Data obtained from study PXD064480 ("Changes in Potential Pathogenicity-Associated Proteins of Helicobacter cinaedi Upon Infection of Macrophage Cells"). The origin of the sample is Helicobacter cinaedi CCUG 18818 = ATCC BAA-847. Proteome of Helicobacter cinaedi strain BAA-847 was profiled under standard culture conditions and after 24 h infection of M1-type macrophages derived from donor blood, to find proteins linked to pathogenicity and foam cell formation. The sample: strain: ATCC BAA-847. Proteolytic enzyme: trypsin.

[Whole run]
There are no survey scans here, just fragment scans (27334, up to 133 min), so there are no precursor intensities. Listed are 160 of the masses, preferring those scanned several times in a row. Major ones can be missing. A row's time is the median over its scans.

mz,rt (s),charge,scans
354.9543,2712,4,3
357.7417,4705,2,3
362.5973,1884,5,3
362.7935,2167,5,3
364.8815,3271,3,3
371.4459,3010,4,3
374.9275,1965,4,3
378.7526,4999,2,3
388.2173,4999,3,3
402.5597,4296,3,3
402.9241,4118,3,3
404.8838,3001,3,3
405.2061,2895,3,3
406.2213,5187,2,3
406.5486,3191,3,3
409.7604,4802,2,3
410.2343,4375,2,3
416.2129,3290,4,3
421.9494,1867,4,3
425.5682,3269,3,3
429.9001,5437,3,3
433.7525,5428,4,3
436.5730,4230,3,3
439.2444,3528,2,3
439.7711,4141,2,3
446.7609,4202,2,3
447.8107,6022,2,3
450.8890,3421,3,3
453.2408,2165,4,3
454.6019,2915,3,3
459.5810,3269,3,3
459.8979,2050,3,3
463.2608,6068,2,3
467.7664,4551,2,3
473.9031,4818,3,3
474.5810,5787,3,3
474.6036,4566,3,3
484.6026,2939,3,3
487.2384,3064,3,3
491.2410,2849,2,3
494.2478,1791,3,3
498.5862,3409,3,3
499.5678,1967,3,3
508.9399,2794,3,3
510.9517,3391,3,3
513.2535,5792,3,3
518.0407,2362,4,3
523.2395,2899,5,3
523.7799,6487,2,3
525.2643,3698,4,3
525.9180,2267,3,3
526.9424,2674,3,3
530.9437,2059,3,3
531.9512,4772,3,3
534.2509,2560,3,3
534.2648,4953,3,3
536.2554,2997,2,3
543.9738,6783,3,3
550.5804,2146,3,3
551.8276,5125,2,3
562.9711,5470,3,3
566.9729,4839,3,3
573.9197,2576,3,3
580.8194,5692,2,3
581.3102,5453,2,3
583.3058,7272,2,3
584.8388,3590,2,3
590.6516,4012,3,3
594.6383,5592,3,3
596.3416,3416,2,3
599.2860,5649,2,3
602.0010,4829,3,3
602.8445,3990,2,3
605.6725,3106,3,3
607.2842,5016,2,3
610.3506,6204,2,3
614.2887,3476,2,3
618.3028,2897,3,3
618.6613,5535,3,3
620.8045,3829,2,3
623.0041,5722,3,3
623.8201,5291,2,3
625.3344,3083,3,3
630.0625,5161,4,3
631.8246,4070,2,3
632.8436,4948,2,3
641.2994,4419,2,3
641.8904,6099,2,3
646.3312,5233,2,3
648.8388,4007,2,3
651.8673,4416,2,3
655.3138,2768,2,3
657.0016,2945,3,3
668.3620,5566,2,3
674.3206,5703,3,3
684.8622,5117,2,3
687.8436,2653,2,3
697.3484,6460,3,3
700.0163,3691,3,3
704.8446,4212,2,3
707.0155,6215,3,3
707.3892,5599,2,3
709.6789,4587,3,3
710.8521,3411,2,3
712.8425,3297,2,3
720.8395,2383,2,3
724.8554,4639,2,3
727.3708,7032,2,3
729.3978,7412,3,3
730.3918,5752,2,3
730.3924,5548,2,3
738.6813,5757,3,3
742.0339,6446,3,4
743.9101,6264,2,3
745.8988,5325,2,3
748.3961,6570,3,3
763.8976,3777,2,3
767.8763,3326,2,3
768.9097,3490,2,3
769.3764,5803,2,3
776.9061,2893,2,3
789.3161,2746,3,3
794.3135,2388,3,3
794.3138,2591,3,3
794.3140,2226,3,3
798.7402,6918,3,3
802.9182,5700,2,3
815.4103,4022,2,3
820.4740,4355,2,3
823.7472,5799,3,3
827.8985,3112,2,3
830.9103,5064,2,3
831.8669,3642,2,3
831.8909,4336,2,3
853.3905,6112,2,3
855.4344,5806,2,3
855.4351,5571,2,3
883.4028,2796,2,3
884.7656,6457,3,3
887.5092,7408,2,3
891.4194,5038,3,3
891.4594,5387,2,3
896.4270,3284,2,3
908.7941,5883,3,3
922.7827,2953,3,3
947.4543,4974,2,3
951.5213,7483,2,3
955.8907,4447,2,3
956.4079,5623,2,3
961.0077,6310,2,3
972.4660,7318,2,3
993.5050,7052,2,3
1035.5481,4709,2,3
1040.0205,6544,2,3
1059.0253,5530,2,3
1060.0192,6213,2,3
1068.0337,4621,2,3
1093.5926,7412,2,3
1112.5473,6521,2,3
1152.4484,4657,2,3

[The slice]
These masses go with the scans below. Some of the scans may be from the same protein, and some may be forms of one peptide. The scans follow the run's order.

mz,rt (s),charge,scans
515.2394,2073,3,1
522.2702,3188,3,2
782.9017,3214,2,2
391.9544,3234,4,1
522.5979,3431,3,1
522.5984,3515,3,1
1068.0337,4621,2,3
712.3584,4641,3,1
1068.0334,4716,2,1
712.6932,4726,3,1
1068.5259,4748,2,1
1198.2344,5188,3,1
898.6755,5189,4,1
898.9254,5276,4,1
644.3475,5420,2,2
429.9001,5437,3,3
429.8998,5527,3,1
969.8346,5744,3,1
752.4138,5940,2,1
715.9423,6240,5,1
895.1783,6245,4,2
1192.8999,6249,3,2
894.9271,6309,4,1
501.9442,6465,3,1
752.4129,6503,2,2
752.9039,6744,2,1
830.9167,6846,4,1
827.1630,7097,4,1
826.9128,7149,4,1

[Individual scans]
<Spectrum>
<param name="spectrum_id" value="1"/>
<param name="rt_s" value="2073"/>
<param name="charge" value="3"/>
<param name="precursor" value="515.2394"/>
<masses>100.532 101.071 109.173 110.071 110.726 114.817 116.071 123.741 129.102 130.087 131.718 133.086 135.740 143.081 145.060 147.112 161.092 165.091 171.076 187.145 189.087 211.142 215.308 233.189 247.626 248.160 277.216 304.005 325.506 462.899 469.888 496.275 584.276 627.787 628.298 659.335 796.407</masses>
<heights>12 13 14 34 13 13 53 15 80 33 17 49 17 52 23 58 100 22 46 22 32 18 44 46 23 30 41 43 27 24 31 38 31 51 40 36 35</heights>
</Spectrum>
Identified fragments: {"y1 +K": 147.112, "y2 +T": 248.160, "y4 +FT": 496.275, "y5 +Y": 659.335, "y6 +H": 796.407, "y10++": 584.276, "y11++ +S": 627.787, "b2 +TS": 189.087, "y1-H2O": 129.102, "y1-NH3": 130.087, "y2-NH3++": 116.071, "b2-H2O": 171.076, "a2": 161.092, "int. SG": 145.060, "imm. Q": 101.071, "imm. H": 110.071}
Best hit: TSTSGGQEHYFTTK
Confidence: 99%
Could also be: none
Protein: Secreted protein (hcp, A0AAI8MNA1)

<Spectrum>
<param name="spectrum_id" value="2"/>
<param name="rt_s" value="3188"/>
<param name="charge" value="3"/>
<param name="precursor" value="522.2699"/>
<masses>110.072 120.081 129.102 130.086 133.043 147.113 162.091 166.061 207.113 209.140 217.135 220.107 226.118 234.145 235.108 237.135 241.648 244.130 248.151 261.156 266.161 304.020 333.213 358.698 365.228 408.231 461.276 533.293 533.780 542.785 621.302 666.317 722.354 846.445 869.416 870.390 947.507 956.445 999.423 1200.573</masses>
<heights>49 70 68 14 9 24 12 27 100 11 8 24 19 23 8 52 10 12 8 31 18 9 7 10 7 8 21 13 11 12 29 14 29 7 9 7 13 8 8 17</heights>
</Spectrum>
Identified fragments: {"y1 +K": 147.113, "y2 +N": 261.156, "y4 +SL": 461.276, "y5 +C(cam)": 621.302, "y6 +T": 722.354, "y7 +F": 869.416, "y8 +S": 956.445, "y10 +PF": 1200.573, "b2 +VH": 237.135, "b3 +K": 365.228, "y1-H2O": 129.102, "y1-NH3": 130.086, "y2-NH3": 244.130, "a2": 209.140, "int. FS-CO": 207.113, "int. FS": 235.108, "int. HK": 266.161, "imm. H": 110.072, "imm. F": 120.081, "imm. C(cam)": 133.043}
Best hit: VHKPFSFTC(cam)SLNK
Confidence: 99%
Could also be: none
Protein: Secreted protein (hcp, A0AAI8MNA1)

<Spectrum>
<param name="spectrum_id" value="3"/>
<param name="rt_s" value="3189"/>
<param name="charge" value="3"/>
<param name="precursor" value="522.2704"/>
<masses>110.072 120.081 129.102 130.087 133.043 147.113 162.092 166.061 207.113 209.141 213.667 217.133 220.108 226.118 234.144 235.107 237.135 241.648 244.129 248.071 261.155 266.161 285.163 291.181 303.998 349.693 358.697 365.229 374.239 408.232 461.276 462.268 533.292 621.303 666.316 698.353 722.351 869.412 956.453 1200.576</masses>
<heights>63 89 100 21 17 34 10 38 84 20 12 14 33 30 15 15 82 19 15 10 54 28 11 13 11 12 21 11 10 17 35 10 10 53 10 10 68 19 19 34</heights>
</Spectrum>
The same precursor as scan 2 and at about the same time. The peaks in common include scan 2's y1, y2, y4, y5, y6, y7, y8 and y10.
Identified fragments: {"y1 +K": 147.113, "y2 +N": 261.155, "y3 +L": 374.239, "y4 +S": 461.276, "y5 +C(cam)": 621.303, "y6 +T": 722.351, "y7 +F": 869.412, "y8 +S": 956.453, "y10 +PF": 1200.576, "b2 +VH": 237.135, "b3 +K": 365.229, "y1-H2O": 129.102, "y1-NH3": 130.087, "y2-NH3": 244.129, "a2": 209.141, "int. FS-CO": 207.113, "int. FS": 235.107, "int. C(cam)S": 248.071, "int. HK": 266.161, "imm. H": 110.072, "imm. F": 120.081, "imm. C(cam)": 133.043}
Best hit: VHKPFSFTC(cam)SLNK
Confidence: 99%
Could also be: none
Protein: Secreted protein (hcp, A0AAI8MNA1)

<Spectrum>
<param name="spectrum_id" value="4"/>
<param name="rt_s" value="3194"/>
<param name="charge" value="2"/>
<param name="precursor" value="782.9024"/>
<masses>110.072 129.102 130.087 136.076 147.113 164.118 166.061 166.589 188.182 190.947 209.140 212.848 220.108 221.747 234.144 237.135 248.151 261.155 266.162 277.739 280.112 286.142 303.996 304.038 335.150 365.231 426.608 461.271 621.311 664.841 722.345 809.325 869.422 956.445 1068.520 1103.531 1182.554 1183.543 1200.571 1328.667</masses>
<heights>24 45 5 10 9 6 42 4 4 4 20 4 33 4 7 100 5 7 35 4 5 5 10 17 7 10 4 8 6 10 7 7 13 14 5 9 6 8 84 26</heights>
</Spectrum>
The same neutral mass as scan 3, in a different charge state and at about the same time. The peaks in common include scan 3's y1, y2, y4, y5, y6, y7, y8 and y10.
Identified fragments: {"y1 +K": 147.113, "y2 +N": 261.155, "y4 +SL": 461.271, "y5 +C(cam)": 621.311, "y6 +T": 722.345, "y7 +F": 869.422, "y8 +S": 956.445, "y9 +F": 1103.531, "y10 +P": 1200.571, "y11 +K": 1328.667, "y11++": 664.841, "b2 +VH": 237.135, "b3 +K": 365.231, "y1-H2O": 129.102, "y1-NH3": 130.087, "y10-H2O": 1182.554, "y10-NH3": 1183.543, "a2": 209.140, "int. HK": 266.162, "imm. H": 110.072}
Best hit: VHKPFSFTC(cam)SLNK
Confidence: 99%
Could also be: none
Protein: Secreted protein (hcp, A0AAI8MNA1)

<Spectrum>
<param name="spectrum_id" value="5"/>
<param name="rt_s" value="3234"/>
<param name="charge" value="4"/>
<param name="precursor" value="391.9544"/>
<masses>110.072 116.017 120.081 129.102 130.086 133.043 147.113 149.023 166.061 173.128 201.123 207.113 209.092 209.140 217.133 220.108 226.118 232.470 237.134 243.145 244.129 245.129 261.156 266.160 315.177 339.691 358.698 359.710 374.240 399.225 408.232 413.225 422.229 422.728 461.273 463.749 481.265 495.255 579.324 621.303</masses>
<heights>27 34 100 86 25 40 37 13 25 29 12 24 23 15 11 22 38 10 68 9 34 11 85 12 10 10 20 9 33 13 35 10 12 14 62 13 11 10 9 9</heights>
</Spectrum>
Same neutral mass as scan 2, in a different charge state. Recurring here: scan 2's b2, y1, y2, y4 and y5.
Identified fragments: {"y1 +K": 147.113, "y2 +N": 261.156, "y3 +L": 374.240, "y4 +S": 461.273, "y5 +C(cam)": 621.303, "b2 +VH": 237.134, "b7++": 422.229, "y1-H2O": 129.102, "y1-NH3": 130.086, "y2-H2O": 243.145, "y2-NH3": 244.129, "b6-H2O++": 339.691, "b7-H2O++": 413.225, "b8-H2O++": 463.749, "a2": 209.140, "int. SL-CO": 173.128, "int. SL": 201.123, "int. PF-CO": 217.133, "int. PF": 245.129, "int. HK": 266.160, "imm. H": 110.072, "imm. F": 120.081, "imm. C(cam)": 133.043}
Best hit: VHKPFSFTC(cam)SLNK
Confidence: 99%
Could also be: none
Protein: Secreted protein (hcp, A0AAI8MNA1)

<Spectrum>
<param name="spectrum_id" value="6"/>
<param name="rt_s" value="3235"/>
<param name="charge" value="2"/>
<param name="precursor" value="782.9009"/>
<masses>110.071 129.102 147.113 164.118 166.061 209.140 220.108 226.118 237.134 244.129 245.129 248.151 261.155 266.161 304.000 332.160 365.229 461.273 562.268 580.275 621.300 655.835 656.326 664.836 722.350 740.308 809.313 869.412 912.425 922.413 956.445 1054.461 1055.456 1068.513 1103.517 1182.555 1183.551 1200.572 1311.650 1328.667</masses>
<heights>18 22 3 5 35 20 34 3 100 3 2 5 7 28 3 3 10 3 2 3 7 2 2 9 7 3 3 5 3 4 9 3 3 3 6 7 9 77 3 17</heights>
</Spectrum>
The same neutral mass as scan 2, at another charge. Recurring here: scan 2's y1, y2, y4, y5, y6, y7, y8 and y10.
Identified fragments: {"y1 +K": 147.113, "y2 +N": 261.155, "y4 +SL": 461.273, "y5 +C(cam)": 621.300, "y6 +T": 722.350, "y7 +F": 869.412, "y8 +S": 956.445, "y9 +F": 1103.517, "y10 +P": 1200.572, "y11 +K": 1328.667, "y11++": 664.836, "b2 +VH": 237.134, "b3 +K": 365.229, "y1-H2O": 129.102, "y2-NH3": 244.129, "y10-H2O": 1182.555, "y10-NH3": 1183.551, "y11-NH3": 1311.650, "y11-H2O++": 655.835, "y11-NH3++": 656.326, "a2": 209.140, "int. PF": 245.129, "int. HK": 266.161, "int. PFS": 332.160, "int. PFSFT": 580.275, "int. PFSFTC(cam)": 740.308, "imm. H": 110.071}
Best hit: VHKPFSFTC(cam)SLNK
Confidence: 99%
Could also be: none
Protein: Secreted protein (hcp, A0AAI8MNA1)

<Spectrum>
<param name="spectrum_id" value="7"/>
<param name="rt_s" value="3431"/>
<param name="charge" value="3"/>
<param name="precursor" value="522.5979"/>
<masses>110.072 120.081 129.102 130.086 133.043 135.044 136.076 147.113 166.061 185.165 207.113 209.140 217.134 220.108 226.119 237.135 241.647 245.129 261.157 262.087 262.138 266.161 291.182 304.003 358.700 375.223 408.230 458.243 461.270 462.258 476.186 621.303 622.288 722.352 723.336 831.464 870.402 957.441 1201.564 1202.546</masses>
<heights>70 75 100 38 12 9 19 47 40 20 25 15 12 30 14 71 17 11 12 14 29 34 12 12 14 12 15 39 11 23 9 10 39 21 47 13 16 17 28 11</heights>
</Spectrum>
Compared with scan 4, the neutral mass is about 0.98 Da heavier. Shared peaks include that scan's b2 and y1. Moved by the same mass: scan 4's y2 to 262.138, y4 to 462.258, y5 to 622.288, y6 to 723.336, y7 to 870.402.
Identified fragments: {"y1 +K": 147.113, "y2 +N(deam)": 262.138, "y3 +L": 375.223, "y4 +S": 462.258, "y5 +C(cam)": 622.288, "y6 +T": 723.336, "y7 +F": 870.402, "y8 +S": 957.441, "y10 +PF": 1201.564, "b2 +VH": 237.135, "y1-H2O": 129.102, "y1-NH3": 130.086, "a2": 209.140, "int. PF-CO": 217.134, "int. PF": 245.129, "int. TC(cam)": 262.087, "int. HK": 266.161, "imm. H": 110.072, "imm. F": 120.081, "imm. C(cam)": 133.043}
Best hit: VHKPFSFTC(cam)SLN(deam)K
Confidence: 98%
Could also be: none
Protein: Secreted protein (hcp, A0AAI8MNA1)

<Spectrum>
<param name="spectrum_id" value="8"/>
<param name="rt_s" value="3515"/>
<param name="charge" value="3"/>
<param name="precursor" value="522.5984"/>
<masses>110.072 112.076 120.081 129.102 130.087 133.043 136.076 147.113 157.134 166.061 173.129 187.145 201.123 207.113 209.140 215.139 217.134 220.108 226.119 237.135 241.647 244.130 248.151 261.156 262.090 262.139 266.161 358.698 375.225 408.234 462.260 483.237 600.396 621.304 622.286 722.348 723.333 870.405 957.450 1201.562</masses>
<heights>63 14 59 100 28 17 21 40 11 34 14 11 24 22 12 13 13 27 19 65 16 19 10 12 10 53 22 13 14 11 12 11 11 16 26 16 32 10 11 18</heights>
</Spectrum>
Same precursor as scan 7. Recurring here: that scan's y2, y3, y4, y5, y6, y7, y8 and y10.
Identified fragments: {"y1 +K": 147.113, "y2 +N(deam)": 262.139, "y3 +L": 375.225, "y4 +S": 462.260, "y5 +C(cam)": 622.286, "y6 +T": 723.333, "y7 +F": 870.405, "y8 +S": 957.450, "y10 +PF": 1201.562, "b2 +VH": 237.135, "y1-H2O": 129.102, "y1-NH3": 130.087, "y2-H2O": 244.130, "a2": 209.140, "int. SL-CO": 173.129, "int. SL": 201.123, "int. HK": 266.161, "imm. H": 110.072, "imm. F": 120.081, "imm. C(cam)": 133.043}
Best hit: VHKPFSFTC(cam)SLN(deam)K
Confidence: 95%
Could also be: none
Protein: Secreted protein (hcp, A0AAI8MNA1)

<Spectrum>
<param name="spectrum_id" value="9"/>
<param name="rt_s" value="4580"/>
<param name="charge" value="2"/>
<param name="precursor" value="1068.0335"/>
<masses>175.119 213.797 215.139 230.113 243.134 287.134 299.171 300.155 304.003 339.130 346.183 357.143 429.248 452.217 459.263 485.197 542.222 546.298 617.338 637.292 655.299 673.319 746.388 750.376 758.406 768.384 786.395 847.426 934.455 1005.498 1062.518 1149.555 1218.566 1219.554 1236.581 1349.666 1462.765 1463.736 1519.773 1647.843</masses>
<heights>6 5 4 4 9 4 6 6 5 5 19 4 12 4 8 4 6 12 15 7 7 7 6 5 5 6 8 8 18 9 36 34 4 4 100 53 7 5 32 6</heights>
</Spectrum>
Identified fragments: {"y1 +R": 175.119, "y3 +GN": 346.183, "y4 +I": 459.263, "y5 +S": 546.298, "y6 +A": 617.338, "y7 +E": 746.388, "y8 +T": 847.426, "y9 +S": 934.455, "y10 +A": 1005.498, "y11 +G": 1062.518, "y12 +S": 1149.555, "y13 +S": 1236.581, "y14 +I": 1349.666, "y15 +L": 1462.765, "y16 +G": 1519.773, "y17 +Q": 1647.843, "b2 +IE": 243.134, "b3 +G": 300.155, "b7": 673.319, "b8 +L": 786.395, "y13-H2O": 1218.566, "y13-NH3": 1219.554, "b7-H2O": 655.299, "b8-H2O": 768.384, "a2": 215.139, "a8": 758.406, "int. TQ": 230.113, "int. TQG": 287.134, "int. QGL": 299.171}
Best hit: IEGSTQGLISSGASTEASIGNR
Confidence: 99%
Could also be: none
Protein: Secreted protein (hcp, A0AAI8MNA1)

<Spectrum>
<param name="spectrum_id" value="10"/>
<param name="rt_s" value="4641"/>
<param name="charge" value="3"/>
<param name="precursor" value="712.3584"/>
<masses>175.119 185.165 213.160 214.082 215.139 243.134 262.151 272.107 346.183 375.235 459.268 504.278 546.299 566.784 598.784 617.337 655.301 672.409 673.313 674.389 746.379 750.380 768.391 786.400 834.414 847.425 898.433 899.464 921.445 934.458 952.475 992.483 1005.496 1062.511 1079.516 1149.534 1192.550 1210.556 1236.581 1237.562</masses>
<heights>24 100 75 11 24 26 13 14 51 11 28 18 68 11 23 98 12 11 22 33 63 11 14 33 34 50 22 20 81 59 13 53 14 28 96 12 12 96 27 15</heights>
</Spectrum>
Same neutral mass as scan 9, in a different charge state. The peaks in common include scan 9's y5, y6, y7, y8, y9, y10, y11 and y13.
Identified fragments: {"y1 +R": 175.119, "y3 +GN": 346.183, "y4 +I": 459.268, "y5 +S": 546.299, "y6 +A": 617.337, "y7 +E": 746.379, "y8 +T": 847.425, "y9 +S": 934.458, "y10 +A": 1005.496, "y11 +G": 1062.511, "y13 +SS": 1236.581, "b2 +IE": 243.134, "b7": 673.313, "b8 +L": 786.400, "b7-H2O": 655.301, "b8-H2O": 768.391, "a2": 215.139}
Best hit: IEGSTQGLISSGASTEASIGNR
Confidence: 99%
Could also be: none
Protein: Secreted protein (hcp, A0AAI8MNA1)

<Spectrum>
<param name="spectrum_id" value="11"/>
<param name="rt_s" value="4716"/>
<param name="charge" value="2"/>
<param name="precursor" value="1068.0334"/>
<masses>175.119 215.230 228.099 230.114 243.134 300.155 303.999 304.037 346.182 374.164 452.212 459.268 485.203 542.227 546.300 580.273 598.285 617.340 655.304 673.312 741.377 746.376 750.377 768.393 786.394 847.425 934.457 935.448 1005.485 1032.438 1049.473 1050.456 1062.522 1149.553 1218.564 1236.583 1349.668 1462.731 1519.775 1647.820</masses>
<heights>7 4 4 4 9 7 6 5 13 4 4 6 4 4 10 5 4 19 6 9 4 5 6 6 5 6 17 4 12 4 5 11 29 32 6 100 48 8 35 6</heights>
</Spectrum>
Same precursor as scan 9, but 2 min later. The peaks in common include that scan's y9, y10, y11, y12, y13, y14, y16 and y17.
Identified fragments: {"y1 +R": 175.119, "y3 +GN": 346.182, "y4 +I": 459.268, "y5 +S": 546.300, "y6 +A": 617.340, "y7 +E": 746.376, "y8 +T": 847.425, "y9 +S": 934.457, "y10 +A": 1005.485, "y11 +G": 1062.522, "y12 +S": 1149.553, "y13 +S": 1236.583, "y14 +I": 1349.668, "y15 +L": 1462.731, "y16 +G": 1519.775, "y17 +Q": 1647.820, "b2 +IE": 243.134, "b3 +G": 300.155, "b7": 673.312, "b8 +L": 786.394, "y13-H2O": 1218.564, "b6-H2O": 598.285, "b7-H2O": 655.304, "b8-H2O": 768.393, "int. TQ": 230.114, "int. GSTQ": 374.164}
Best hit: IEGSTQGLISSGASTEASIGNR
Confidence: 99%
Could also be: none
Protein: Secreted protein (hcp, A0AAI8MNA1)

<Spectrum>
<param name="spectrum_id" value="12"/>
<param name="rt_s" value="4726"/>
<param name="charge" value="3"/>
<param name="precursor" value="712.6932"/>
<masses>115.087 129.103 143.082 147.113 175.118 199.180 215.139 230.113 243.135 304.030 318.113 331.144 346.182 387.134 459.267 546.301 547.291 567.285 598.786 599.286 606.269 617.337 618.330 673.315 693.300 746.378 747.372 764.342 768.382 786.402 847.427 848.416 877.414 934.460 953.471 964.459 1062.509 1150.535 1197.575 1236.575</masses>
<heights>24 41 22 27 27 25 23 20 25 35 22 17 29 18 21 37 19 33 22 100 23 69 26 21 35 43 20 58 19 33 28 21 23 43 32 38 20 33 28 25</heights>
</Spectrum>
Identified fragments: {"y1 +R": 175.118, "y3 +GN": 346.182, "y4 +I": 459.267, "y5 +S": 546.301, "y6 +A": 617.337, "y7 +E": 746.378, "y8 +T": 847.427, "y9 +S": 934.460, "y11 +GA": 1062.509, "y13 +SS": 1236.575, "b2 +IE": 243.135, "b7": 673.315, "b8 +L": 786.402, "b8-H2O": 768.382, "a2": 215.139}
Best hit: IEGSTQGLISSGASTEASIGNR picked at isotope +1
Confidence: 99%
Could also be: none
Protein: Secreted protein (hcp, A0AAI8MNA1)

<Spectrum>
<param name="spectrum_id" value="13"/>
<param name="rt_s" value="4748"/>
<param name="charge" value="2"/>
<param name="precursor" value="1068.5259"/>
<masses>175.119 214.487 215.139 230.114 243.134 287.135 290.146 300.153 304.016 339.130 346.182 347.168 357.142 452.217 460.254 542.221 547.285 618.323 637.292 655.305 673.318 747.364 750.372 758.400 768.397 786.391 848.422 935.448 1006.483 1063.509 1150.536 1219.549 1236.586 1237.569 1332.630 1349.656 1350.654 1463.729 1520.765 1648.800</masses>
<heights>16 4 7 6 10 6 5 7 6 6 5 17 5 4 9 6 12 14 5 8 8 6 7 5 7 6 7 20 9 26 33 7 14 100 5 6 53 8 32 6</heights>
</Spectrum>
Relative to scan 10, the neutral mass is about 0.98 Da heavier. Shared peaks include scan 10's b2, b7, b8 and y1. Shifted by that mass: that scan's y3 to 347.168, y4 to 460.254, y5 to 547.285, y6 to 618.323, y7 to 747.364.
Identified fragments: {"y1 +R": 175.119, "y2 +N(deam)": 290.146, "y3 +G": 347.168, "y4 +I": 460.254, "y5 +S": 547.285, "y6 +A": 618.323, "y7 +E": 747.364, "y8 +T": 848.422, "y9 +S": 935.448, "y10 +A": 1006.483, "y11 +G": 1063.509, "y12 +S": 1150.536, "y13 +S": 1237.569, "y14 +I": 1350.654, "y15 +L": 1463.729, "y16 +G": 1520.765, "y17 +Q": 1648.800, "b2 +IE": 243.134, "b3 +G": 300.153, "b7": 673.318, "b8 +L": 786.391, "y13-H2O": 1219.549, "y14-H2O": 1332.630, "b7-H2O": 655.305, "b8-H2O": 768.397, "a2": 215.139, "int. TQ": 230.114, "int. TQG": 287.135}
Best hit: IEGSTQGLISSGASTEASIGN(deam)R
Confidence: 99%
Could also be: none
Protein: Secreted protein (hcp, A0AAI8MNA1)

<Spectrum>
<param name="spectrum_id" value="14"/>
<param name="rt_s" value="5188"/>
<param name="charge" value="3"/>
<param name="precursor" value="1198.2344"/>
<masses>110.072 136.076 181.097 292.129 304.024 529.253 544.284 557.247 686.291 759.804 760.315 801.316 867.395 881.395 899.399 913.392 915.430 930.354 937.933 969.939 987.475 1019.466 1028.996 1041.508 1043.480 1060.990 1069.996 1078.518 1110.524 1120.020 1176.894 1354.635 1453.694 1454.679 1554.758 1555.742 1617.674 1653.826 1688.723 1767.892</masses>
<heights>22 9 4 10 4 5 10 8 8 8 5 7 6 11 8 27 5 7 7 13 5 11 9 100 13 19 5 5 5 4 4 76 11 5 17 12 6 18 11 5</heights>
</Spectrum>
Identified fragments: {"y5": 544.284, "y10": 1041.508, "y13 +PTD": 1354.635, "y14 +V": 1453.694, "y15 +T": 1554.758, "y16 +V": 1653.826, "b2 +YQ": 292.129, "b5 +AGH": 557.247, "b6 +E": 686.291, "b7 +D": 801.316, "b8 +E": 930.354, "b13++": 759.804, "b14 +V": 1617.674, "b15 +A": 1688.723, "b16++ +H": 913.392, "b17++ +I": 969.939, "b18++ +V": 1019.466, "b19++ +T": 1069.996, "b19-H2O++": 1060.990, "b20-H2O++": 1110.524, "a5": 529.253, "imm. H": 110.072, "imm. Y": 136.076}
Best hit: YQAGHEDEIM(ox)AQEVAHIVTVPTDPQSGQPSGQR picked at isotope +1
Confidence: 90%
Could also be: none
Protein: Secreted protein (hcp, A0AAI8MNA1)

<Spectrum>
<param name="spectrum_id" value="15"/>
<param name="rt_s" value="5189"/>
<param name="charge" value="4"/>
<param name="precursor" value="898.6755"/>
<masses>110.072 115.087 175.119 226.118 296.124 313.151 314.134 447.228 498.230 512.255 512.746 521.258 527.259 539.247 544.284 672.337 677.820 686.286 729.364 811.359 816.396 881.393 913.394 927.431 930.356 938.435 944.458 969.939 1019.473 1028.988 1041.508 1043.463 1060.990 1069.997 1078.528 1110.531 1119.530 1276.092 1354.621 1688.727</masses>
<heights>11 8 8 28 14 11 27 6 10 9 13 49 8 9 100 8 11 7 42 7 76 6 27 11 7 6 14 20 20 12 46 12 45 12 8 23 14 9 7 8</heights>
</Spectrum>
Identified fragments: {"y1 +R": 175.119, "y4 +SGQ": 447.228, "y5 +P": 544.284, "y6 +Q": 672.337, "y7 +G": 729.364, "y8 +S": 816.396, "y9 +Q": 944.458, "y10 +P": 1041.508, "y10++": 521.258, "y13 +PTD": 1354.621, "y13++": 677.820, "b6": 686.286, "b8 +DE": 930.356, "b15": 1688.727, "b16++ +H": 913.394, "b17++ +I": 969.939, "b18++ +V": 1019.473, "b19++ +T": 1069.997, "b20++ +V": 1119.530, "b23++ +PTD": 1276.092, "y5-NH3": 527.259, "y9-NH3": 927.431, "y10-H2O++": 512.255, "y10-NH3++": 512.746, "b19-H2O++": 1060.990, "b20-H2O++": 1110.531, "int. PQ": 226.118, "int. PTD-H2O": 296.124, "int. PQS": 313.151, "int. PTD": 314.134, "int. PQSGQ": 498.230, "int. PTDPQ": 539.247, "imm. H": 110.072}
Best hit: YQAGHEDEIM(ox)AQEVAHIVTVPTDPQSGQPSGQR
Confidence: 99%
Could also be: none
Protein: Secreted protein (hcp, A0AAI8MNA1)

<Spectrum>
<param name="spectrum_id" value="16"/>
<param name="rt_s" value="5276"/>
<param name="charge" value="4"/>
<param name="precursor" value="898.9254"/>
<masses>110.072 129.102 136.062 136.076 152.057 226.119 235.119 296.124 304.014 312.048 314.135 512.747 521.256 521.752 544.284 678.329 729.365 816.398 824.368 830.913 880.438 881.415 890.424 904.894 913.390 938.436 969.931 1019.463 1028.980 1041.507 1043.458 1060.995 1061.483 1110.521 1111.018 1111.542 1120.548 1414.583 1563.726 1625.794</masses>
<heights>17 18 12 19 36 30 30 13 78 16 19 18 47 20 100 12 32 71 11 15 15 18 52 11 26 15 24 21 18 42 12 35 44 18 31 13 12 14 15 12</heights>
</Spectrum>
Identified fragments: {"y5": 544.284, "y7 +GQ": 729.365, "y8 +S": 816.398, "y10 +PQ": 1041.507, "y10++": 521.256, "b9": 1043.458, "b16++": 913.390, "b17++ +I": 969.931, "b18++ +V": 1019.463, "y10-NH3++": 512.747, "b16-NH3++": 904.894, "b19-H2O++": 1060.995, "b19-NH3++": 1061.483, "b20-H2O++": 1110.521, "b20-NH3++": 1111.018, "int. PQ": 226.119, "int. PTD-H2O": 296.124, "int. PTD": 314.135, "imm. H": 110.072, "imm. Y": 136.076}
Best hit: YQAGHEDEIM(ox)AQEVAHIVTVPTDPQSGQPSGQR picked at isotope +1
Confidence: 90%
Could also be: none
Protein: Secreted protein (hcp, A0AAI8MNA1)

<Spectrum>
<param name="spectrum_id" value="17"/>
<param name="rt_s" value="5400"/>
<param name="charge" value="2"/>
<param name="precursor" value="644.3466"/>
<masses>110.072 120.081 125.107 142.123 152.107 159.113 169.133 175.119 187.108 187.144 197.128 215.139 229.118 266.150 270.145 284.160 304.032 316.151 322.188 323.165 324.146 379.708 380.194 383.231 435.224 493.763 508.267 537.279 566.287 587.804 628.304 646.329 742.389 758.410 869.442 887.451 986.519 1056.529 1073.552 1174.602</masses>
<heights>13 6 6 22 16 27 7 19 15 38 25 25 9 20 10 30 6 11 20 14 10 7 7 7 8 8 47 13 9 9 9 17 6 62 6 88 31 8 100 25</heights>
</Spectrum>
Identified fragments: {"y1 +R": 175.119, "y2 +F": 322.188, "y3 +W": 508.267, "y5 +IH": 758.410, "y5++": 379.708, "y6 +E": 887.451, "y7 +V": 986.519, "y7++": 493.763, "y8 +S": 1073.552, "y8++": 537.279, "y9 +T": 1174.602, "y9++": 587.804, "b2 +LT": 215.139, "y4-NH3": 628.304, "y6-H2O": 869.442, "y6-H2O++": 435.224, "y8-NH3": 1056.529, "b2-H2O": 197.128, "b3-H2O": 284.160, "b4-H2O": 383.231, "a2": 187.144, "int. SV-CO": 159.113, "int. SV": 187.108, "int. VE": 229.118, "int. SVE": 316.151, "int. HW": 324.146, "int. EIH": 380.194, "imm. H": 110.072, "imm. F": 120.081}
Best hit: LTSVEIHWFR
Confidence: 99%
Could also be: none
Protein: Secreted protein (hcp, A0AAI8MNA1)

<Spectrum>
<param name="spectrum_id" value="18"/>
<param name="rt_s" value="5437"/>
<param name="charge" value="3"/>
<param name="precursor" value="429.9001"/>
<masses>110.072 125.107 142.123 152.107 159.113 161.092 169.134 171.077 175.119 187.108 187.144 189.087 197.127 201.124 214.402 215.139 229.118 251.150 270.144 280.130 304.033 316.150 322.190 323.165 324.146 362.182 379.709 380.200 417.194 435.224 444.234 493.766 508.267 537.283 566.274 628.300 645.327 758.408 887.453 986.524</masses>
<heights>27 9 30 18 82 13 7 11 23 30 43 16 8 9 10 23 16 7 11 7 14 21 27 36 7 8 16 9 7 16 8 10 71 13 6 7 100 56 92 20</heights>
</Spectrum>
The same neutral mass as scan 17, at another charge. The peaks in common include scan 17's y2, y3, y5, y5++, y6, y7, y7++ and y8++.
Identified fragments: {"y1 +R": 175.119, "y2 +F": 322.190, "y3 +W": 508.267, "y4 +H": 645.327, "y4++": 323.165, "y5 +I": 758.408, "y5++": 379.709, "y6 +E": 887.453, "y6++": 444.234, "y7 +V": 986.524, "y7++": 493.766, "y8++ +S": 537.283, "b2 +LT": 215.139, "y4-NH3": 628.300, "y6-H2O++": 435.224, "b2-H2O": 197.127, "a2": 187.144, "int. SV-CO": 159.113, "int. TS-CO": 161.092, "int. TS-H2O": 171.077, "int. SV": 187.108, "int. TS": 189.087, "int. VE-CO": 201.124, "int. VE": 229.118, "int. IH": 251.150, "int. SVE": 316.150, "int. HW": 324.146, "int. EIHW": 566.274, "imm. H": 110.072}
Best hit: LTSVEIHWFR
Confidence: 99%
Could also be: none
Protein: Secreted protein (hcp, A0AAI8MNA1)

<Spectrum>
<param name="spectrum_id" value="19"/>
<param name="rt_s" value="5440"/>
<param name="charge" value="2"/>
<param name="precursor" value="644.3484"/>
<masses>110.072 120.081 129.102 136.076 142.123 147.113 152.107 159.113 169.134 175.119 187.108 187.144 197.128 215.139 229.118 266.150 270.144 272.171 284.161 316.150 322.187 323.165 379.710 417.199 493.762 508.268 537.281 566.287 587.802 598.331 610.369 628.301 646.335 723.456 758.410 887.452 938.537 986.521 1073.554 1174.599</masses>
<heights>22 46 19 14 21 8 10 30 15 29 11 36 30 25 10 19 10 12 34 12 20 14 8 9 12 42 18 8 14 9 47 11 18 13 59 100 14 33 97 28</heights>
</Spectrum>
The same precursor as scan 17. Shared peaks include scan 17's y5++, y6, y7, y7++, y8, y8++, y9 and y9++.
Identified fragments: {"y1 +R": 175.119, "y2 +F": 322.187, "y3 +W": 508.268, "y5 +IH": 758.410, "y5++": 379.710, "y6 +E": 887.452, "y7 +V": 986.521, "y7++": 493.762, "y8 +S": 1073.554, "y8++": 537.281, "y9 +T": 1174.599, "y9++": 587.802, "b2 +LT": 215.139, "y4-NH3": 628.301, "b2-H2O": 197.128, "b3-H2O": 284.161, "a2": 187.144, "int. SV-CO": 159.113, "int. SV": 187.108, "int. VE": 229.118, "int. SVE": 316.150, "int. TSVE": 417.199, "imm. H": 110.072, "imm. F": 120.081}
Best hit: LTSVEIHWFR
Confidence: 99%
Could also be: none
Protein: Secreted protein (hcp, A0AAI8MNA1)

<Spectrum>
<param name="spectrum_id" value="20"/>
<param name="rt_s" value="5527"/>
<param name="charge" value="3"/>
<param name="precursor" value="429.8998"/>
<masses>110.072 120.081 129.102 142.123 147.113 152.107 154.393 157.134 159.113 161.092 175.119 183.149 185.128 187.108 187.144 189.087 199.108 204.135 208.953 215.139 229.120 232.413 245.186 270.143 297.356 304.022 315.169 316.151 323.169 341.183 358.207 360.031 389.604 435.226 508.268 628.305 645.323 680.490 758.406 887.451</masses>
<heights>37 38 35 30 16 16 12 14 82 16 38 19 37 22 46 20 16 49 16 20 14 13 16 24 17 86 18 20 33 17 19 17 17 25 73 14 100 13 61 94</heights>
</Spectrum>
The same precursor as scan 18, but 2 min later. Shared peaks include scan 18's b2, y1, y3, y4, y4++, y5 and y6.
Identified fragments: {"y1 +R": 175.119, "y3 +WF": 508.268, "y4 +H": 645.323, "y4++": 323.169, "y5 +I": 758.406, "y6 +E": 887.451, "b2 +LT": 215.139, "y4-NH3": 628.305, "y6-H2O++": 435.226, "a2": 187.144, "int. SV-CO": 159.113, "int. TS-CO": 161.092, "int. SV": 187.108, "int. TS": 189.087, "int. SVE": 316.151, "imm. H": 110.072, "imm. F": 120.081}
Best hit: LTSVEIHWFR
Confidence: 99%
Could also be: none
Protein: Secreted protein (hcp, A0AAI8MNA1)

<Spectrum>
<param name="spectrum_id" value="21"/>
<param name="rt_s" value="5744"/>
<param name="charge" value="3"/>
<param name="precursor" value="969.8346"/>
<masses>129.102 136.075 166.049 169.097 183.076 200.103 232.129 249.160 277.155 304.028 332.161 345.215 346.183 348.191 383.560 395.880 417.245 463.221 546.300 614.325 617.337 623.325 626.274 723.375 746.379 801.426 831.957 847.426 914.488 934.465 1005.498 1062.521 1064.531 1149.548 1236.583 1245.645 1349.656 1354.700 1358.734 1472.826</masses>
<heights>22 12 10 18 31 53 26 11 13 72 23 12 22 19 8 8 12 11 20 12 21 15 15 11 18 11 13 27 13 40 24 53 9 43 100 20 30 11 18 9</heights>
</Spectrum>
Identified fragments: {"y3 +GNR": 346.183, "y5 +SI": 546.300, "y6 +A": 617.337, "y7 +E": 746.379, "y8 +T": 847.426, "y9 +S": 934.465, "y10 +A": 1005.498, "y11 +G": 1062.521, "y12 +S": 1149.548, "y13 +S": 1236.583, "y14 +I": 1349.656, "b2 +AQ": 200.103, "y15-NH3++": 723.375, "b2-NH3": 183.076, "b18-NH3++": 914.488, "int. PA": 169.097, "int. YI-CO": 249.160, "int. YI": 277.155, "int. PAY": 332.161, "int. AYI": 348.191, "imm. Y": 136.075}
Best hit: AQPAYIKIEGSTQGLISSGASTEASIGNR picked at isotope +1
Confidence: 85%
Could also be: none
Protein: Secreted protein (hcp, A0AAI8MNA1)

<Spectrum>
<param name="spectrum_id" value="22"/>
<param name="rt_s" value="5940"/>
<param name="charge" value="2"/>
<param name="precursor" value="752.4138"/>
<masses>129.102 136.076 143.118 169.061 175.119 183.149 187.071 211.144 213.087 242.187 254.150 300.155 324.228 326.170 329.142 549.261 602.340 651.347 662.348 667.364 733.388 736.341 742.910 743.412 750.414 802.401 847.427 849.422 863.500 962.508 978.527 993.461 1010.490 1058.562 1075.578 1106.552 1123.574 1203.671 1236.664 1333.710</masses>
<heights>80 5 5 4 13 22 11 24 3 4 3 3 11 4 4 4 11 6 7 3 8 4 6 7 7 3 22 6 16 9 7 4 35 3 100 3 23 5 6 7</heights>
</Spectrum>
Identified fragments: {"y1 +R": 175.119, "y5": 549.261, "y6 +L": 662.348, "y7 +A": 733.388, "y8 +N": 847.427, "y9 +Y": 1010.490, "y10 +L": 1123.574, "y11 +L": 1236.664, "y12 +P": 1333.710, "y12++": 667.364, "y9-NH3": 993.461, "y10-NH3": 1106.552, "a2": 143.118, "parent-H2O++": 743.412, "int. PLL": 324.228, "imm. Y": 136.076}
Best hit: AVPLLYNALTSGER
Confidence: 99%
Could also be: none
Protein: Secreted protein (hcp, A0AAI8MNA1)

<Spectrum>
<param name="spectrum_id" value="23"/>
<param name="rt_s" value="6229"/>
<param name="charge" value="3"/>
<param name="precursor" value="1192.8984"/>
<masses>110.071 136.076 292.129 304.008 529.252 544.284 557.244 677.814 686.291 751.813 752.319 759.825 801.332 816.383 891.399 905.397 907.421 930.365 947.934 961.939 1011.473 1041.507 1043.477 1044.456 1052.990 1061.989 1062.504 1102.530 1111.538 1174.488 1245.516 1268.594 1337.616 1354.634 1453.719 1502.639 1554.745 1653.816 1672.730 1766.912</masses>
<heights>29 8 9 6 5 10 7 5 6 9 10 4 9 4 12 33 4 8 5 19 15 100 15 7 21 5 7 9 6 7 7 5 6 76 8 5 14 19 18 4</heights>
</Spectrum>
Identified fragments: {"y5": 544.284, "y8 +SGQ": 816.383, "y10 +PQ": 1041.507, "y13 +PTD": 1354.634, "y13++": 677.814, "y14 +V": 1453.719, "y15 +T": 1554.745, "y16 +V": 1653.816, "y17 +I": 1766.912, "b2 +YQ": 292.129, "b5 +AGH": 557.244, "b6 +E": 686.291, "b7 +D": 801.332, "b8 +E": 930.365, "b10 +IM": 1174.488, "b11 +A": 1245.516, "b13 +QE": 1502.639, "b13++": 751.813, "b15 +VA": 1672.730, "b16++ +H": 905.397, "b17++ +I": 961.939, "b18++ +V": 1011.473, "b19++ +T": 1061.989, "b20++ +V": 1111.538, "y13-NH3": 1337.616, "b19-H2O++": 1052.990, "b20-H2O++": 1102.530, "a5": 529.252, "imm. H": 110.071, "imm. Y": 136.076, "b13++ isotope": 752.319}
Best hit: YQAGHEDEIMAQEVAHIVTVPTDPQSGQPSGQR picked at isotope +1
Confidence: 99%
Could also be: none
Protein: Secreted protein (hcp, A0AAI8MNA1)

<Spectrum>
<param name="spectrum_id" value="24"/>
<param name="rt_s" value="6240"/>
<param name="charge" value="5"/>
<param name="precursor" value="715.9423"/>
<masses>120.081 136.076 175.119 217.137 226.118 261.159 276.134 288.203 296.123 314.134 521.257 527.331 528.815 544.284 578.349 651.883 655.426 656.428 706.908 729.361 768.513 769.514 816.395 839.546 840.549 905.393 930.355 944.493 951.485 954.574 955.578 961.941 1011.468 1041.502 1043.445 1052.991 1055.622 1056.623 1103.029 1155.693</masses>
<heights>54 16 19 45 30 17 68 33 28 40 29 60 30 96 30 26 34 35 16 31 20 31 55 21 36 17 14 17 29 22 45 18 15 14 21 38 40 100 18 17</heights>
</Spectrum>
Relative to scan 15, the neutral mass is about 16.00 Da lighter. Recurring here: scan 15's b8, y1, y5, y7, y8, y10 and y10++. Shifted by that mass, divided by the ion's charge: that scan's b16++ to 905.393, b17++ to 961.941, b18++ to 1011.468.
Identified fragments: {"y1 +R": 175.119, "y5": 544.284, "y7 +GQ": 729.361, "y8 +S": 816.395, "y10 +PQ": 1041.502, "y10++": 521.257, "b8": 930.355, "b9 +I": 1043.445, "b16++": 905.393, "b17++ +I": 961.941, "b18++ +V": 1011.468, "b19-H2O++": 1052.991, "b20-NH3++": 1103.029, "int. PTD-H2O": 296.123, "int. PTD": 314.134, "imm. Y": 136.076}
Best hit: YQAGHEDEIMAQEVAHIVTVPTDPQSGQPSGQR
Confidence: 90%
Could also be: none
Protein: Secreted protein (hcp, A0AAI8MNA1)

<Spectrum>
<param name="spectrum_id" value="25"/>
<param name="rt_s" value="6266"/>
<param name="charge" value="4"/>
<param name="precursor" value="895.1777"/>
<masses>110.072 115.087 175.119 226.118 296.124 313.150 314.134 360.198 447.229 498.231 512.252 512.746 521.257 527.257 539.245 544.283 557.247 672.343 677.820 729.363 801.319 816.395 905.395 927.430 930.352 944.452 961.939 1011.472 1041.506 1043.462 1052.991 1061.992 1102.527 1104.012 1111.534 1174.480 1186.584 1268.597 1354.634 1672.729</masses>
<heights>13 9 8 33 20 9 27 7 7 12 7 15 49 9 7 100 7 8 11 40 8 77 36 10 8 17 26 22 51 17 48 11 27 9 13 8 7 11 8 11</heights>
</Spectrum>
Identified fragments: {"y1 +R": 175.119, "y3 +GQ": 360.198, "y4 +S": 447.229, "y5 +P": 544.283, "y6 +Q": 672.343, "y7 +G": 729.363, "y8 +S": 816.395, "y9 +Q": 944.452, "y10 +P": 1041.506, "y10++": 521.257, "y13 +PTD": 1354.634, "y13++": 677.820, "b5": 557.247, "b7 +ED": 801.319, "b8 +E": 930.352, "b10 +IM": 1174.480, "b15": 1672.729, "b16++ +H": 905.395, "b17++ +I": 961.939, "b18++ +V": 1011.472, "b19++ +T": 1061.992, "b20++ +V": 1111.534, "y5-NH3": 527.257, "y9-NH3": 927.430, "y10-H2O++": 512.252, "y10-NH3++": 512.746, "b19-H2O++": 1052.991, "b20-H2O++": 1102.527, "int. PQ": 226.118, "int. PTD-H2O": 296.124, "int. PQS": 313.150, "int. PTD": 314.134, "int. PQSGQ": 498.231, "int. PTDPQ": 539.245, "imm. H": 110.072}
Best hit: YQAGHEDEIMAQEVAHIVTVPTDPQSGQPSGQR picked at isotope +2
Confidence: 99%
Could also be: none
Protein: Secreted protein (hcp, A0AAI8MNA1)

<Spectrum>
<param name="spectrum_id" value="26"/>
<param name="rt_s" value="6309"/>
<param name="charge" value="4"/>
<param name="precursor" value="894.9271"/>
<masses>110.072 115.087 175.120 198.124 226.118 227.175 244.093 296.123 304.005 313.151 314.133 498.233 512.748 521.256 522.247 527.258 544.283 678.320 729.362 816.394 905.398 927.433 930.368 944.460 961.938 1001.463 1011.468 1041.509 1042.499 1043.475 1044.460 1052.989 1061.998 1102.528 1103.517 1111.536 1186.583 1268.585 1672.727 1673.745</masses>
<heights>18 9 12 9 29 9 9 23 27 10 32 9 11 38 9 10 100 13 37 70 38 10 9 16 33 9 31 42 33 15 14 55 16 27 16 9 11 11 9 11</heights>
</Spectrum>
Identified fragments: {"y1 +R": 175.120, "y5": 544.283, "y7 +GQ": 729.362, "y8 +S": 816.394, "y9 +Q": 944.460, "y10 +P": 1041.509, "y10++": 521.256, "b8": 930.368, "b15": 1672.727, "b16++ +H": 905.398, "b17++ +I": 961.938, "b18++ +V": 1011.468, "b19++ +T": 1061.998, "b20++ +V": 1111.536, "y5-NH3": 527.258, "y9-NH3": 927.433, "y10-NH3++": 512.748, "b19-H2O++": 1052.989, "b20-H2O++": 1102.528, "int. PQ-CO": 198.124, "int. PQ": 226.118, "int. PTD-H2O": 296.123, "int. PQS": 313.151, "int. PTD": 314.133, "int. PQSGQ": 498.233, "imm. H": 110.072}
Best hit: YQAGHEDEIMAQEVAHIVTVPTDPQSGQPSGQR picked at isotope +1
Confidence: 90%
Could also be: none
Protein: Secreted protein (hcp, A0AAI8MNA1)

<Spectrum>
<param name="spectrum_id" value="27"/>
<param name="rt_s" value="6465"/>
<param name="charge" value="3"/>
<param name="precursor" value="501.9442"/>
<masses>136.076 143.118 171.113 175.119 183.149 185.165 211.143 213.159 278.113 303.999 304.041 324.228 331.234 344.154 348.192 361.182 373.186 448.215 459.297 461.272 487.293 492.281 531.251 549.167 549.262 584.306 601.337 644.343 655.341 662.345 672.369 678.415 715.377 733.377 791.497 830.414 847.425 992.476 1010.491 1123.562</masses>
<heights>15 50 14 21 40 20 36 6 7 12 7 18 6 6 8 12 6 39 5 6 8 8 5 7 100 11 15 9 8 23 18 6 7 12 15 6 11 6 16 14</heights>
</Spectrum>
Same neutral mass as scan 22, at another charge, but 9 min later. Shared peaks include scan 22's y1, y5, y6, y7, y8, y9 and y10.
Identified fragments: {"y1 +R": 175.119, "y3 +GE": 361.182, "y4 +S": 448.215, "y5 +T": 549.262, "y6 +L": 662.345, "y7 +A": 733.377, "y8 +N": 847.425, "y9 +Y": 1010.491, "y10 +L": 1123.562, "b2 +AV": 171.113, "y3-NH3": 344.154, "y5-H2O": 531.251, "y6-H2O": 644.343, "y7-H2O": 715.377, "y9-H2O": 992.476, "a2": 143.118, "int. PL-CO": 183.149, "int. PL": 211.143, "int. YN": 278.113, "int. PLL": 324.228, "int. PLLY": 487.293, "int. PLLYN": 601.337, "int. PLLYNA": 672.369, "imm. Y": 136.076}
Best hit: AVPLLYNALTSGER
Confidence: 99%
Could also be: none
Protein: Secreted protein (hcp, A0AAI8MNA1)

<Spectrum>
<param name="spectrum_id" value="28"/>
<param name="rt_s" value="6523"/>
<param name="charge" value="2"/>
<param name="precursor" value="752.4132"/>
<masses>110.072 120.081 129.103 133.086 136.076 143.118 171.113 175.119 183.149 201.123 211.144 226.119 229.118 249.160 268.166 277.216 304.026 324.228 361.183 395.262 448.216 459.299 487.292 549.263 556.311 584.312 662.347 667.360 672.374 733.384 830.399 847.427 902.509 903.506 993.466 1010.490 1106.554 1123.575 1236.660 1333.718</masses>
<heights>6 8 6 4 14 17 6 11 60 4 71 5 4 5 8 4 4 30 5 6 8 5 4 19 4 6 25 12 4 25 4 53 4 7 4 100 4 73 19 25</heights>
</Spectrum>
Same neutral mass as scan 27, in a different charge state. The peaks in common include that scan's y3, y4, y5, y6, y7, y8, y9 and y10.
Identified fragments: {"y1 +R": 175.119, "y3 +GE": 361.183, "y4 +S": 448.216, "y5 +T": 549.263, "y6 +L": 662.347, "y7 +A": 733.384, "y8 +N": 847.427, "y9 +Y": 1010.490, "y10 +L": 1123.575, "y11 +L": 1236.660, "y12 +P": 1333.718, "y12++": 667.360, "b2 +AV": 171.113, "b3 +P": 268.166, "y8-NH3": 830.399, "y9-NH3": 993.466, "y10-NH3": 1106.554, "a2": 143.118, "int. PL-CO": 183.149, "int. PL": 211.144, "int. PLL": 324.228, "int. PLLY": 487.292, "int. PLLYNA": 672.374, "imm. Y": 136.076}
Best hit: AVPLLYNALTSGER
Confidence: 99%
Could also be: none
Protein: Secreted protein (hcp, A0AAI8MNA1)

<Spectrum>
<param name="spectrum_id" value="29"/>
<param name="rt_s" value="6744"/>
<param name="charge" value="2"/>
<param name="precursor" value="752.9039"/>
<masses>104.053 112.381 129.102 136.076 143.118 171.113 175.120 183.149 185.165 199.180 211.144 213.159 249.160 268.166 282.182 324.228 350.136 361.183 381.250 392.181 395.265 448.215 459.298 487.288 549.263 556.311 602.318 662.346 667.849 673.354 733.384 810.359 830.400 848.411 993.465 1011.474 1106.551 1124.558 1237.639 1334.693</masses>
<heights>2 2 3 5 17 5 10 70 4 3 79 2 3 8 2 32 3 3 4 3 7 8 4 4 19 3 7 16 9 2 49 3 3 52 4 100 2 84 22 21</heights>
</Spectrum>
Compared with scan 22, this peptide measures about 0.98 Da heavier. The peaks in common include that scan's y1, y5, y6 and y7. Moved by the same mass: scan 22's y8 to 848.411, y9 to 1011.474, y10 to 1124.558, y11 to 1237.639, y12 to 1334.693.
Identified fragments: {"y1 +R": 175.120, "y3 +GE": 361.183, "y4 +S": 448.215, "y5 +T": 549.263, "y6 +L": 662.346, "y7 +A": 733.384, "y8 +N(deam)": 848.411, "y9 +Y": 1011.474, "y10 +L": 1124.558, "y11 +L": 1237.639, "y12 +P": 1334.693, "y12++": 667.849, "b2 +AV": 171.113, "b3 +P": 268.166, "b4 +L": 381.250, "y8-H2O": 830.400, "y9-H2O": 993.465, "y10-H2O": 1106.551, "a2": 143.118, "int. PL-CO": 183.149, "int. PL": 211.144, "int. PLL": 324.228, "int. YN(deam)A": 350.136, "int. LYN(deam)": 392.181, "int. PLLY": 487.288, "int. PLLYN(deam)": 602.318, "int. PLLYN(deam)A": 673.354, "imm. Y": 136.076}
Best hit: AVPLLYN(deam)ALTSGER
Confidence: 99%
Could also be: none
Protein: Secreted protein (hcp, A0AAI8MNA1)

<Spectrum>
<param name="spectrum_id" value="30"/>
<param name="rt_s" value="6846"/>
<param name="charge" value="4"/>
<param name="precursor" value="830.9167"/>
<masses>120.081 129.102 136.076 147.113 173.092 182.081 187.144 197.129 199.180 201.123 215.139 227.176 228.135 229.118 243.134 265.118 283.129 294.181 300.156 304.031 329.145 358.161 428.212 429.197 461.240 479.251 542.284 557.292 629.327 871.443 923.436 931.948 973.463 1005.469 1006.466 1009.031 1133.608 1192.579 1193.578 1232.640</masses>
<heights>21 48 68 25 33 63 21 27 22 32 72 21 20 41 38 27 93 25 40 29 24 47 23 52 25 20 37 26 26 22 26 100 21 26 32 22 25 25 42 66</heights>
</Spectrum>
Identified fragments: {"y1 +K": 147.113, "y2 +F": 294.181, "y16++": 931.948, "y17++ +M(ox)": 1005.469, "b2 +LE": 243.134, "b3 +D": 358.161, "b4 +A": 429.197, "b5 +I": 542.284, "b8 +ITD": 871.443, "y1-H2O": 129.102, "y16-NH3++": 923.436, "y17-CH4SO++": 973.463, "a2": 215.139, "int. DAI": 300.156, "int. AQE": 329.145, "imm. F": 120.081}
Best hit: LEDAIITDINLVM(ox)PNAQEQNNSDKTELFK picked at isotope +1
Confidence: 90%
Could also be: none
Protein: Secreted protein (hcp, A0AAI8MNA1)

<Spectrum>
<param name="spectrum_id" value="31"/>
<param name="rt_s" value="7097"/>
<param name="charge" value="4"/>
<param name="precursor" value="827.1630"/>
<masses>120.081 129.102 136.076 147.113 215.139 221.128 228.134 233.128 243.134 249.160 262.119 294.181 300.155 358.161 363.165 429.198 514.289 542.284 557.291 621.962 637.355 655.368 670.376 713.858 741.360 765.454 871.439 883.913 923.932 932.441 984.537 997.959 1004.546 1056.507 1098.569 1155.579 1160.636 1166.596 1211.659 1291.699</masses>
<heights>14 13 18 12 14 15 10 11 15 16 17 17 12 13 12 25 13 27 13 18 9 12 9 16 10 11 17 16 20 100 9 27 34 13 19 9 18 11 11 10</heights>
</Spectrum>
Identified fragments: {"y1 +K": 147.113, "y2 +F": 294.181, "y5 +TEL": 637.355, "y6 +K": 765.454, "y15++": 883.913, "y16++ +P": 932.441, "y16+++": 621.962, "y17++ +M": 997.959, "b2 +LE": 243.134, "b3 +D": 358.161, "b4 +A": 429.198, "b5 +I": 542.284, "b6 +I": 655.368, "b8 +TD": 871.439, "b10 +IN": 1098.569, "b11 +L": 1211.659, "y1-H2O": 129.102, "y16-NH3++": 923.932, "a2": 215.139, "a5": 514.289, "int. IN": 228.134, "int. DAI": 300.155, "imm. F": 120.081}
Best hit: LEDAIITDINLVMPN(deam)AQEQNNSDKTELFK picked at isotope +1
Confidence: 30%
Could also be: LEDAIITDINLVMPNAQEQN(deam)NSDKTELFK picked at isotope +1 (prob. 25%); LEDAIITDINLVMPNAQEQNN(deam)SDKTELFK picked at isotope +1 (prob. 20%); LEDAIITDINLVMPNAQ(deam)EQNNSDKTELFK picked at isotope +1 (prob. 5%)
Protein: Secreted protein (hcp, A0AAI8MNA1)

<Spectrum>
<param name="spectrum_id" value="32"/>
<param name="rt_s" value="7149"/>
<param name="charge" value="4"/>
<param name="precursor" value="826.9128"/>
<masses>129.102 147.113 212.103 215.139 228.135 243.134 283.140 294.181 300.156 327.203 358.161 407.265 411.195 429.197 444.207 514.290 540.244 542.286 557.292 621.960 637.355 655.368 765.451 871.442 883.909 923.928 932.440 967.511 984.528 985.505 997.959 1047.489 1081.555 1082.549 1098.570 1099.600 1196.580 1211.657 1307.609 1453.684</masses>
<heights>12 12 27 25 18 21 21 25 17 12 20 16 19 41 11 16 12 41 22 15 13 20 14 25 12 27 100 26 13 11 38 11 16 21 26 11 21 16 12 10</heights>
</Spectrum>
Identified fragments: {"y1 +K": 147.113, "y2 +F": 294.181, "y3 +L": 407.265, "y5 +TE": 637.355, "y6 +K": 765.451, "y8 +SD": 967.511, "y9 +N": 1081.555, "y10 +N(deam)": 1196.580, "y12 +EQ": 1453.684, "y15++ +NAQ": 883.909, "y16++ +P": 932.440, "y16+++": 621.960, "y17++ +M": 997.959, "y18++ +V": 1047.489, "b2 +LE": 243.134, "b3 +D": 358.161, "b4 +A": 429.197, "b5 +I": 542.286, "b6 +I": 655.368, "b8 +TD": 871.442, "b9 +I": 984.528, "b10 +N": 1098.570, "b11 +L": 1211.657, "y1-H2O": 129.102, "y11-NH3": 1307.609, "y16-NH3++": 923.928, "a2": 215.139, "a5": 514.290, "int. PN": 212.103, "int. IN": 228.135, "int. PNA": 283.140, "int. DAI": 300.156, "int. NLV": 327.203, "int. PNAQ": 411.195, "int. TDIN": 444.207, "int. PNAQE": 540.244}
Best hit: LEDAIITDINLVMPNAQEQN(deam)NSDKTELFK
Confidence: 60%
Could also be: LEDAIITDINLVMPNAQEQNN(deam)SDKTELFK (prob. 35%)
The site of the modification is ambiguous.
Protein: Secreted protein (hcp, A0AAI8MNA1)

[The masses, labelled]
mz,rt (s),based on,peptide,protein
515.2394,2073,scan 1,TSTSGGQEHYFTTK,hcp
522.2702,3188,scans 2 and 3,VHKPFSFTC(cam)SLNK,hcp
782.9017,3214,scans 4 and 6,VHKPFSFTC(cam)SLNK,hcp
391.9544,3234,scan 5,VHKPFSFTC(cam)SLNK,hcp
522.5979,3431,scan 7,VHKPFSFTC(cam)SLN(deam)K,hcp
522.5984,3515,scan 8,VHKPFSFTC(cam)SLN(deam)K,hcp
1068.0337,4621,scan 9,IEGSTQGLISSGASTEASIGNR,hcp
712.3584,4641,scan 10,IEGSTQGLISSGASTEASIGNR,hcp
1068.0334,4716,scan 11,IEGSTQGLISSGASTEASIGNR,hcp
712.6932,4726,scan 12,IEGSTQGLISSGASTEASIGNR picked at isotope +1,hcp
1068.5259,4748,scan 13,IEGSTQGLISSGASTEASIGN(deam)R,hcp
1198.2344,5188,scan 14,YQAGHEDEIM(ox)AQEVAHIVTVPTDPQSGQPSGQR picked at isotope +1,hcp
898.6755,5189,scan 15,YQAGHEDEIM(ox)AQEVAHIVTVPTDPQSGQPSGQR,hcp
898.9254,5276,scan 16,YQAGHEDEIM(ox)AQEVAHIVTVPTDPQSGQPSGQR picked at isotope +1,hcp
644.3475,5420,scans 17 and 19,LTSVEIHWFR,hcp
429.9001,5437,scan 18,LTSVEIHWFR,hcp
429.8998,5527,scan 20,LTSVEIHWFR,hcp
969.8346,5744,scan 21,AQPAYIKIEGSTQGLISSGASTEASIGNR picked at isotope +1,hcp
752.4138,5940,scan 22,AVPLLYNALTSGER,hcp
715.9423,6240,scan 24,YQAGHEDEIMAQEVAHIVTVPTDPQSGQPSGQR,hcp
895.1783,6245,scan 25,YQAGHEDEIMAQEVAHIVTVPTDPQSGQPSGQR picked at isotope +2,hcp
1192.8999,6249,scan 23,YQAGHEDEIMAQEVAHIVTVPTDPQSGQPSGQR picked at isotope +1,hcp
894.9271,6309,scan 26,YQAGHEDEIMAQEVAHIVTVPTDPQSGQPSGQR picked at isotope +1,hcp
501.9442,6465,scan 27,AVPLLYNALTSGER,hcp
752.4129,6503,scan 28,AVPLLYNALTSGER,hcp
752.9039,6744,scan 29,AVPLLYN(deam)ALTSGER,hcp
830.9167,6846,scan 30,LEDAIITDINLVM(ox)PNAQEQNNSDKTELFK picked at isotope +1,hcp
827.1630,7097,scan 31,LEDAIITDINLVMPN(deam)AQEQNNSDKTELFK picked at isotope +1 (uncertain),hcp
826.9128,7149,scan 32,LEDAIITDINLVMPNAQEQN(deam)NSDKTELFK (site uncertain),hcp

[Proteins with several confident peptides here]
- Scans 1, 2, 3, 4, 5, 6, 7, 8, 9, 10, 11, 12, 13, 14, 15, 16, 17, 18, 19, 20, 21, 22, 23, 24, 25, 26, 27, 28, 29, 30, 31 and 32: 8 peptides of Secreted protein (hcp, A0AAI8MNA1). These scans cover residues 2-143 of its 171 residues.